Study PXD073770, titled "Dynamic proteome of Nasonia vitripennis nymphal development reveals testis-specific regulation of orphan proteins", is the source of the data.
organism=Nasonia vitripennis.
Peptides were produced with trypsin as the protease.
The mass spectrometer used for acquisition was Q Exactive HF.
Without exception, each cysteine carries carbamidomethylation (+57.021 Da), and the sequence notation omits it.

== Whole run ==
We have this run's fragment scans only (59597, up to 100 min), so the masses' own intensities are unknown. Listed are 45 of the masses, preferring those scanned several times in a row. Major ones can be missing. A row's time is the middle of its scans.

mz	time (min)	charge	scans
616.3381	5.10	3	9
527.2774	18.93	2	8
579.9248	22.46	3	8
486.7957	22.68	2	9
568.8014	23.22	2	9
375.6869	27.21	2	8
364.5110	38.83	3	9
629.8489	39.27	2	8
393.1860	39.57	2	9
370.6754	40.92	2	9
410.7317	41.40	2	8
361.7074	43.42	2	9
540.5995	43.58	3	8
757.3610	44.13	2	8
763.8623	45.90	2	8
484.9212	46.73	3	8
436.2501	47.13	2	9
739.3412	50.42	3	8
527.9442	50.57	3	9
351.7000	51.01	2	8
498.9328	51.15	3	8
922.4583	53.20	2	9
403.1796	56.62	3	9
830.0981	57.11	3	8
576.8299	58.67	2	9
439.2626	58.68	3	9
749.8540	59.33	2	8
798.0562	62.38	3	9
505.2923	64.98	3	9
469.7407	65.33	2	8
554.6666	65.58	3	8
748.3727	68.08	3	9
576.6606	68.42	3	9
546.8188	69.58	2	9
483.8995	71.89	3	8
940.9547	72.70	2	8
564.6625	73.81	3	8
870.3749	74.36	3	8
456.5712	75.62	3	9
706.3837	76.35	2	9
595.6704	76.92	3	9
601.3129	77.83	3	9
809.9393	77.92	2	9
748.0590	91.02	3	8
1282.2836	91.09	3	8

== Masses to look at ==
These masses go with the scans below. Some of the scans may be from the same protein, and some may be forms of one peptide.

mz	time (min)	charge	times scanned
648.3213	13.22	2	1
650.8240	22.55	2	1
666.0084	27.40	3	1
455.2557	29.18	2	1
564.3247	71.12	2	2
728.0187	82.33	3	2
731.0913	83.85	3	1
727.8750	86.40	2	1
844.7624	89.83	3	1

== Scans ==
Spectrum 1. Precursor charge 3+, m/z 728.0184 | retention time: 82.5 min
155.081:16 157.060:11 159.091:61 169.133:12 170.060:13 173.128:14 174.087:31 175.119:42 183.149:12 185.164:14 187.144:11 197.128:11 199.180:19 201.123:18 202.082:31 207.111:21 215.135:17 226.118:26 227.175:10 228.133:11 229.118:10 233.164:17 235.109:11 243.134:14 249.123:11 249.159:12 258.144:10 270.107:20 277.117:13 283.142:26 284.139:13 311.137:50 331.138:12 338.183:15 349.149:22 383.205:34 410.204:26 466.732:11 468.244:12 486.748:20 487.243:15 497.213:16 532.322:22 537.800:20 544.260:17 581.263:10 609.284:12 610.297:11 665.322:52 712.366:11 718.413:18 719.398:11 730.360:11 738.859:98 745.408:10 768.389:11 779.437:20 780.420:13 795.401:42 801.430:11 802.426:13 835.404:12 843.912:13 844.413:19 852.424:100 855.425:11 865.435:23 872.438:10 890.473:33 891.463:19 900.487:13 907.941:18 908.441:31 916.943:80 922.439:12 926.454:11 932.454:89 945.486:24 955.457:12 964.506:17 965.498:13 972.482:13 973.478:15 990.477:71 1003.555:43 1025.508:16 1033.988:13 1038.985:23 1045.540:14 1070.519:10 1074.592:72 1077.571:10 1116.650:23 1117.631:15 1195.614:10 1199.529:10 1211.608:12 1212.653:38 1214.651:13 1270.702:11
Peptide: NSFENLFLEDTERFYTR selected as M+1
How sure: 0.99
Marked peaks: 175.12 [y1]; 972.48 [y7]; 486.75 [y7²⁺]; 544.26 [y8²⁺]; 665.32 [y10²⁺]; 738.86 [y11²⁺]; 795.40 [y12²⁺]; 852.42 [y13²⁺]; 916.94 [y14²⁺]; 990.48 [y15²⁺]; 1033.99 [y16²⁺]; 202.08 [b2]; 349.15 [b3]; 955.46 [y7-NH3]; 1199.53 [y9-NH3]; 843.91 [y13-NH3²⁺]; 907.94 [y14-H2O²⁺]; 331.14 [b3-H2O]; 174.09 [a2]; 844.41 [y13-NH3²⁺ iso1]; 908.44 [y14-H2O²⁺ iso1]; 973.48 [y7 iso1]

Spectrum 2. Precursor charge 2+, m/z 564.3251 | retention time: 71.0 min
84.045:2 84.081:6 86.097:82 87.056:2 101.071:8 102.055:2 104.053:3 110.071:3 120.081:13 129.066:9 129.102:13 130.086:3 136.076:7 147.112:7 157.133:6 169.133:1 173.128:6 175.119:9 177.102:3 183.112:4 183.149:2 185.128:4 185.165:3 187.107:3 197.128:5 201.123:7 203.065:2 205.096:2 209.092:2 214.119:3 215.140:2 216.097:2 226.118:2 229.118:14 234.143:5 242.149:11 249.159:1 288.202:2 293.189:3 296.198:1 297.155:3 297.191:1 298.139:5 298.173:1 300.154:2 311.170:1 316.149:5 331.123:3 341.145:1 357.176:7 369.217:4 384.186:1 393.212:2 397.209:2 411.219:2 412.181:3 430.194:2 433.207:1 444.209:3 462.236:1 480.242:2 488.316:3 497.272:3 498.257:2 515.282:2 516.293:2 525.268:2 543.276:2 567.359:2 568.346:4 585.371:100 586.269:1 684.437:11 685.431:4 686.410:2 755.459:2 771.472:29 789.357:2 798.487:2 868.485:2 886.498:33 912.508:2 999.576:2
Peptide: GALDSVPSILR
How sure: 0.99
Marked peaks: 175.12 [y1]; 288.20 [y2]; 488.32 [y4]; 585.37 [y5]; 293.19 [y5²⁺]; 684.44 [y6]; 771.47 [y7]; 886.50 [y8]; 999.58 [y9]; 129.07 [b2]; 242.15 [b3]; 357.18 [b4]; 444.21 [b5]; 543.28 [b6]; 567.36 [y5-H2O]; 568.35 [y5-NH3]; 868.49 [y8-H2O]; 525.27 [b6-H2O]; 101.07 [a2]; 515.28 [a6]; 157.13 [int. AL-CO]; 169.13 [int. VP-CO]; 173.13 [int. SI-CO]; 183.11 [int. SI-H2O]; 185.13 [int. AL]; 187.11 [int. SV]; 197.13 [int. VP]; 201.12 [int. SI]; 203.07 [int. DS]; 229.12 [int. LD]; 298.14 [int. LDS-H2O]; 298.17 [int. PSI]; 300.15 [int. ALD]; 316.15 [int. LDS]; 86.10 [immonium L/I]

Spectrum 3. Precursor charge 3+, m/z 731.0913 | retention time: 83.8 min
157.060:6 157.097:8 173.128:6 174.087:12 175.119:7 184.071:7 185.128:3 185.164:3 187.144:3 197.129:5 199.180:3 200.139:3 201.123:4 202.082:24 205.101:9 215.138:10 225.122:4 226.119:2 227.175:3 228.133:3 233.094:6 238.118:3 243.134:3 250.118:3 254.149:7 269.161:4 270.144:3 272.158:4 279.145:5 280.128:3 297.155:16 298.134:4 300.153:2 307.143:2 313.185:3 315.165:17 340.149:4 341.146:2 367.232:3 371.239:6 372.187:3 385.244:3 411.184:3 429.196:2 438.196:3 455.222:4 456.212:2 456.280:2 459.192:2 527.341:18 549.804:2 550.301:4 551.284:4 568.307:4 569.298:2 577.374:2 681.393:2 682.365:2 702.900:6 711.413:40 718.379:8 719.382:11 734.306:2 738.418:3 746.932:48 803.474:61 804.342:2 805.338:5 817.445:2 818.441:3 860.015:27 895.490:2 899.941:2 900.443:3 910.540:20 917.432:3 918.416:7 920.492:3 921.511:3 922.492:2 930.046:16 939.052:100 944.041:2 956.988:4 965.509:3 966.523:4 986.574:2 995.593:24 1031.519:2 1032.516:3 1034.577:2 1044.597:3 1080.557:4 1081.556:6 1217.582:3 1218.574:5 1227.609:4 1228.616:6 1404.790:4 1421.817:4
Peptide: NSIGTLIAPLLANTIGDRPVR
How sure: 0.99
Marked peaks: 175.12 [y1]; 371.24 [y3]; 527.34 [y4]; 549.80 [y10²⁺]; 1421.82 [y13]; 711.41 [y13²⁺]; 746.93 [y14²⁺]; 803.47 [y15²⁺]; 860.02 [y16²⁺]; 910.54 [y17²⁺]; 939.05 [y18²⁺]; 995.59 [y19²⁺]; 202.08 [b2]; 315.17 [b3]; 372.19 [b4]; 1404.79 [y13-NH3]; 702.90 [y13-NH3²⁺]; 738.42 [y14-NH3²⁺]; 930.05 [y18-H2O²⁺]; 184.07 [b2-H2O]; 297.16 [b3-H2O]; 455.22 [b5-H2O]; 456.21 [b5-NH3]; 568.31 [b6-H2O]; 569.30 [b6-NH3]; 681.39 [b7-H2O]; 174.09 [a2]; 173.13 [int. SI-CO]; 185.13 [int. IA]; 187.14 [int. TL-CO]; 197.13 [int. PV]; 199.18 [int. LI-CO]; 201.12 [int. SI]; 215.14 [int. TL]; 227.18 [int. LI]; 254.15 [int. IGT-H2O]; 272.16 [int. IGT]; 385.24 [int. IGTL]

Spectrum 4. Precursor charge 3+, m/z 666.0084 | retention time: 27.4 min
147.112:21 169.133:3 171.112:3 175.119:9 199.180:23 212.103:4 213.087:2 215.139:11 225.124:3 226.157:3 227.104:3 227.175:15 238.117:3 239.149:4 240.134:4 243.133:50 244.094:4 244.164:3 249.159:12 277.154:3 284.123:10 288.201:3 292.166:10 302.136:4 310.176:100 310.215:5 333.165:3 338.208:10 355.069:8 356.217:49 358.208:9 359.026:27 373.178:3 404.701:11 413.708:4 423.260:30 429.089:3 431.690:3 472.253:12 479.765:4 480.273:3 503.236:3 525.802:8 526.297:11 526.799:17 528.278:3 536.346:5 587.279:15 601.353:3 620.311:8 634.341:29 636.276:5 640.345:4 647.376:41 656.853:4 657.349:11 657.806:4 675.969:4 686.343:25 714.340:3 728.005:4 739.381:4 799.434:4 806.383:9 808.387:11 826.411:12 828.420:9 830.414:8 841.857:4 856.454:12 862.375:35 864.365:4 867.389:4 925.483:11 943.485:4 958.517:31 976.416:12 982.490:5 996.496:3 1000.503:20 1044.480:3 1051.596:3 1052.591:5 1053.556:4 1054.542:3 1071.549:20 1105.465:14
Peptide: KQPSSPNSVAGSGIVDNPNK
How sure: 0.99
Marked peaks: 147.11 [y1]; 358.21 [y3]; 472.25 [y4]; 587.28 [y5]; 686.34 [y6]; 799.43 [y7]; 856.45 [y8]; 943.49 [y9]; 1000.50 [y10]; 1071.55 [y11]; 528.28 [b5]; 739.38 [b7]; 826.41 [b8]; 413.71 [b8²⁺]; 925.48 [b9]; 996.50 [b10]; 982.49 [y10-H2O]; 620.31 [y13-H2O²⁺]; 239.15 [b2-H2O]; 240.13 [b2-NH3]; 808.39 [b8-H2O]; 404.70 [b8-H2O²⁺]

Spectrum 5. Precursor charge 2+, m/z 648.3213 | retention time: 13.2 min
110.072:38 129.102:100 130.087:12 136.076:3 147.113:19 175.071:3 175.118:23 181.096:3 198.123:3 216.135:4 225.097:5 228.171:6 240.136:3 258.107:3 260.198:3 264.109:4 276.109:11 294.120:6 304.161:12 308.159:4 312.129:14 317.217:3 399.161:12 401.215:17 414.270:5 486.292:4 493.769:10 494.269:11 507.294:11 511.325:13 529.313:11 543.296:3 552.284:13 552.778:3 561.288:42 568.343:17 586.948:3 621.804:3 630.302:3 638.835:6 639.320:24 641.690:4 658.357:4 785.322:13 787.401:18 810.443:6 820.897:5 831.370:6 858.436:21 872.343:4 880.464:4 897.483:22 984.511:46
Peptide: SSHSSNQGPPGLK
How sure: 0.99
Marked peaks: 147.11 [y1]; 260.20 [y2]; 317.22 [y3]; 414.27 [y4]; 511.33 [y5]; 568.34 [y6]; 810.44 [y8]; 897.48 [y9]; 984.51 [y10]; 561.29 [y11²⁺]; 175.07 [b2]; 312.13 [b3]; 399.16 [b4]; 785.32 [b8]; 129.10 [y1-H2O]; 130.09 [y1-NH3]; 552.28 [y11-H2O²⁺]; 552.78 [y11-NH3²⁺]; 294.12 [b3-H2O]; 639.32 [p-H2O²⁺]; 225.10 [int. SH]; 110.07 [immonium H]

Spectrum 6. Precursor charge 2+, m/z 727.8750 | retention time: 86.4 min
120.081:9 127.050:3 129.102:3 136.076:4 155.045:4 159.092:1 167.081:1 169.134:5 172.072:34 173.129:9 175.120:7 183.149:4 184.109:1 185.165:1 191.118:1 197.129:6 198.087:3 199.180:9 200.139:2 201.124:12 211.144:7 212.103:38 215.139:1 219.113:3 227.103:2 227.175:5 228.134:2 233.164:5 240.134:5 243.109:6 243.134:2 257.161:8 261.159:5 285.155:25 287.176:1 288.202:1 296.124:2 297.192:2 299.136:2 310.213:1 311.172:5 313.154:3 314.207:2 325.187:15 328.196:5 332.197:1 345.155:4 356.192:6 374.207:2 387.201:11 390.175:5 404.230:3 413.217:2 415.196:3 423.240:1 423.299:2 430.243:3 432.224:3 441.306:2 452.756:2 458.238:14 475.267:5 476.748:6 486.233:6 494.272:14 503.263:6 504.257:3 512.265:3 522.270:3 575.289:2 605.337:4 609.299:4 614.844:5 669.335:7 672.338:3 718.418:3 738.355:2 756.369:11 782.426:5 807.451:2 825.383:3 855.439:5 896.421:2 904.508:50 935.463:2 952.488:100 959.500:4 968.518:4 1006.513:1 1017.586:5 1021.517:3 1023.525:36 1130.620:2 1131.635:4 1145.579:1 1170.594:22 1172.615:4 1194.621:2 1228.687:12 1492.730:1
Peptide: GNLFAPVFDAFTR
How sure: 0.99
Marked peaks: 175.12 [y1]; 423.24 [y3]; 494.27 [y4]; 609.30 [y5]; 756.37 [y6]; 855.44 [y7]; 952.49 [y8]; 476.75 [y8²⁺]; 1023.53 [y9]; 512.27 [y9²⁺]; 1170.59 [y10]; 172.07 [b2]; 285.16 [b3]; 432.22 [b4]; 503.26 [b5]; 738.36 [y6-H2O]; 935.46 [y8-NH3]; 155.05 [b2-NH3]; 415.20 [b4-NH3]; 486.23 [b5-NH3]; 257.16 [a3]; 404.23 [a4]; 475.27 [a5]; 169.13 [int. PV-CO]; 191.12 [int. FA-CO]; 197.13 [int. PV]; 200.14 [int. NL-CO]; 219.11 [int. FA]; 228.13 [int. NL]; 233.16 [int. LF-CO]; 261.16 [int. LF]; 332.20 [int. LFA]; 120.08 [immonium F]
Further peaks fit a co-eluting peptide: SIIPIYPSNPESVIFSM(ox)LR, charge 3, m/z 727.05; its peaks: 201.12 [b2]; 288.20 [y2]; 314.21 [b3]; 522.27 [y4]; 669.34 [y5]; 782.43 [y6]; 968.52 [y8]; 1194.62 [y10]

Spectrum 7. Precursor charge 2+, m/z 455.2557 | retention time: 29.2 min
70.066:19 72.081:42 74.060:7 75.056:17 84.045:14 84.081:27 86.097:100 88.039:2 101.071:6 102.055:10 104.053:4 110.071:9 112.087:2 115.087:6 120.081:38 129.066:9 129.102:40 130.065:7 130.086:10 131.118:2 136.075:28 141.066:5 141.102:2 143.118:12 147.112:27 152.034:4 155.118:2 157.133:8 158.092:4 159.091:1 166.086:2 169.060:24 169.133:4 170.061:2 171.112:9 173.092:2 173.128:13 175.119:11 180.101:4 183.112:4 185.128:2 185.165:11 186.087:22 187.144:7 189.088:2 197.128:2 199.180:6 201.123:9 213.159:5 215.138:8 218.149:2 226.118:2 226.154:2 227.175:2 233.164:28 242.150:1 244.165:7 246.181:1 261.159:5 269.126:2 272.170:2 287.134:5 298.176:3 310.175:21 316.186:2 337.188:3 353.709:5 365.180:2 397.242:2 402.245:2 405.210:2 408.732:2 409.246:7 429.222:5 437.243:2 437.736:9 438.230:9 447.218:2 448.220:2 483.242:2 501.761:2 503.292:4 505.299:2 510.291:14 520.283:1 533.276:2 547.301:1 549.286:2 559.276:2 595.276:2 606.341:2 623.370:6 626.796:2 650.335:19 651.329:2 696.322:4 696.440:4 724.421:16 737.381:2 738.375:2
Peptide: GQTLTVYK
How sure: 0.99
Marked peaks: 147.11 [y1]; 310.18 [y2]; 409.25 [y3]; 510.29 [y4]; 623.37 [y5]; 724.42 [y6]; 186.09 [b2]; 287.13 [b3]; 129.10 [y1-H2O]; 130.09 [y1-NH3]; 353.71 [y6-H2O²⁺]; 169.06 [b2-NH3]; 269.13 [b3-H2O]; 158.09 [a2]; 298.18 [int. TLT-H2O]; 316.19 [int. TLT]; 72.08 [immonium V]; 74.06 [immonium T]; 84.05 [immonium Q-NH3]; 84.08 [immonium K-NH3]; 86.10 [immonium L/I]; 101.07 [immonium Q]; 136.08 [immonium Y]; 170.06 [b2-NH3 iso1]

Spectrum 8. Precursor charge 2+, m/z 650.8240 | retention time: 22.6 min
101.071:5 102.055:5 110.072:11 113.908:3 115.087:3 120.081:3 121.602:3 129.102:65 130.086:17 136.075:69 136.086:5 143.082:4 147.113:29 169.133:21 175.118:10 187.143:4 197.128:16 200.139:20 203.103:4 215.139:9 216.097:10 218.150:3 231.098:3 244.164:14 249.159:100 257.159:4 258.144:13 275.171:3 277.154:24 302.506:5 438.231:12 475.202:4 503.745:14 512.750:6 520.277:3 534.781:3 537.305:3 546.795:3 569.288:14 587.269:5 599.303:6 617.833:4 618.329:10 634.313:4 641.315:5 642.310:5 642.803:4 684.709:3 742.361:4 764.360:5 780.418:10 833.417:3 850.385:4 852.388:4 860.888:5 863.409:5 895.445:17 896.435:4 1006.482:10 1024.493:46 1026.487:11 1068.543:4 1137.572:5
Peptide: YIEDKDVYQK
How sure: 0.99
Marked peaks: 147.11 [y1]; 275.17 [y2]; 438.23 [y3]; 537.31 [y4]; 780.42 [y6]; 895.45 [y7]; 1024.49 [y8]; 512.75 [y8²⁺]; 1137.57 [y9]; 569.29 [y9²⁺]; 277.15 [b2]; 764.36 [b6]; 863.41 [b7]; 1026.49 [b8]; 129.10 [y1-H2O]; 130.09 [y1-NH3]; 257.16 [y2-H2O]; 258.14 [y2-NH3]; 520.28 [y4-NH3]; 634.31 [y5-H2O]; 1006.48 [y8-H2O]; 503.75 [y8-H2O²⁺]; 249.16 [a2]; 642.31 [p-NH3²⁺]; 101.07 [immonium Q]; 102.06 [immonium E]; 136.08 [immonium Y]

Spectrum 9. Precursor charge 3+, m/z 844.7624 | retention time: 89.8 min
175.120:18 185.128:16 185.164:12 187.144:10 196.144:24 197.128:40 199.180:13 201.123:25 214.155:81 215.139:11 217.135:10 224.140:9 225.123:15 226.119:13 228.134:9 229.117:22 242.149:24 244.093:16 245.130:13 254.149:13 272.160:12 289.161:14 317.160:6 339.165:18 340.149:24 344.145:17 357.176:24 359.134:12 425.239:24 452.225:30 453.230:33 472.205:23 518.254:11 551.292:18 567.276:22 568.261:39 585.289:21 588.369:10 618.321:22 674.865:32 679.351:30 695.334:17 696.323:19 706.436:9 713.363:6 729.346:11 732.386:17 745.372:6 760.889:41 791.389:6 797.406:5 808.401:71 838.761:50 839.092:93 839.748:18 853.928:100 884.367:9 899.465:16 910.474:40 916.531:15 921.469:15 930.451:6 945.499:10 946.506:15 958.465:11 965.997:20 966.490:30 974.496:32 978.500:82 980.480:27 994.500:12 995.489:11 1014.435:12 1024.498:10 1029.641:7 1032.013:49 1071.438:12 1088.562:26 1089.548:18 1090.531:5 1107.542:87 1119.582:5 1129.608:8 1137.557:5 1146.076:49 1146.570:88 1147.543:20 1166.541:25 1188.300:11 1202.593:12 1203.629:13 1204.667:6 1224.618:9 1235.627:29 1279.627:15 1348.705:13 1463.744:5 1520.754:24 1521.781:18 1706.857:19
Peptide: QIDLDQIWGDLKEGIEQVYNR
How sure: 0.99
Marked peaks: 175.12 [y1]; 289.16 [y2]; 452.23 [y3]; 551.29 [y4]; 679.35 [y5]; 808.40 [y6]; 921.47 [y7]; 978.50 [y8]; 1107.54 [y9]; 1235.63 [y10]; 618.32 [y10²⁺]; 1348.71 [y11]; 674.87 [y11²⁺]; 1463.74 [y12]; 732.39 [y12²⁺]; 1520.75 [y13]; 760.89 [y13²⁺]; 1706.86 [y14]; 853.93 [y14²⁺]; 910.47 [y15²⁺]; 974.50 [y16²⁺]; 1032.01 [y17²⁺]; 1088.56 [y18²⁺]; 1146.08 [y19²⁺]; 1202.59 [y20²⁺]; 242.15 [b2]; 357.18 [b3]; 585.29 [b5]; 713.36 [b12²⁺]; 1089.55 [y9-H2O]; 1090.53 [y9-NH3]; 966.00 [y16-NH3²⁺]; 1137.56 [y19-NH3²⁺]; 224.14 [b2-H2O]; 225.12 [b2-NH3]; 339.17 [b3-H2O]; 340.15 [b3-NH3]; 453.23 [b4-NH3]; 567.28 [b5-H2O]; 568.26 [b5-NH3]; 695.33 [b6-H2O]; 696.32 [b6-NH3]; 994.50 [b8-H2O]; 995.49 [b8-NH3]; 1166.54 [b10-H2O]; 1279.63 [b11-H2O]; 797.41 [b14-H2O²⁺]; 214.16 [a2]; 838.76 [p-H2O³⁺]; 839.09 [p-NH3³⁺]; 201.12 [int. ID-CO]; 228.13 [int. QV]; 229.12 [int. ID]; 244.09 [int. DQ]; 344.15 [int. DLD]; 359.13 [int. WGD]; 472.21 [int. DLDQ]; 1146.57 [y19²⁺ iso1]

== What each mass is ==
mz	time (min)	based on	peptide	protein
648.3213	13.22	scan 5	SSHSSNQGPPGLK	Cullin-1 (A0A7M7Q219)
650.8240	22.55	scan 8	YIEDKDVYQK	Cullin-1 (A0A7M7Q219)
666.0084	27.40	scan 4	KQPSSPNSVAGSGIVDNPNK	WH1 domain-containing protein (A0A7M7HCE1)
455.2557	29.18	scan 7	GQTLTVYK	Cullin-1 (A0A7M7Q219)
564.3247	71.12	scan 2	GALDSVPSILR	WH1 domain-containing protein (A0A7M7HCE1)
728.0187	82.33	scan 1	NSFENLFLEDTERFYTR selected as M+1	Cullin-1 (A0A7M7Q219)
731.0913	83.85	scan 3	NSIGTLIAPLLANTIGDRPVR	WH1 domain-containing protein (A0A7M7HCE1)
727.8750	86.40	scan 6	GNLFAPVFDAFTR	WH1 domain-containing protein (A0A7M7HCE1)
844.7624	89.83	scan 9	QIDLDQIWGDLKEGIEQVYNR	Cullin-1 (A0A7M7Q219)

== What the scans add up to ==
- Scans 1, 5, 7, 8 and 9: 5 peptides of Cullin-1 (A0A7M7Q219). These scans cover residues 6-39, 224-248 and 457-466 of its 774 residues.
- Scans 2, 3, 4 and 6: 4 peptides of WH1 domain-containing protein (100116286, A0A7M7HCE1). These scans cover residues 469-489, 566-578, 646-656 and 703-722 of its 843 residues.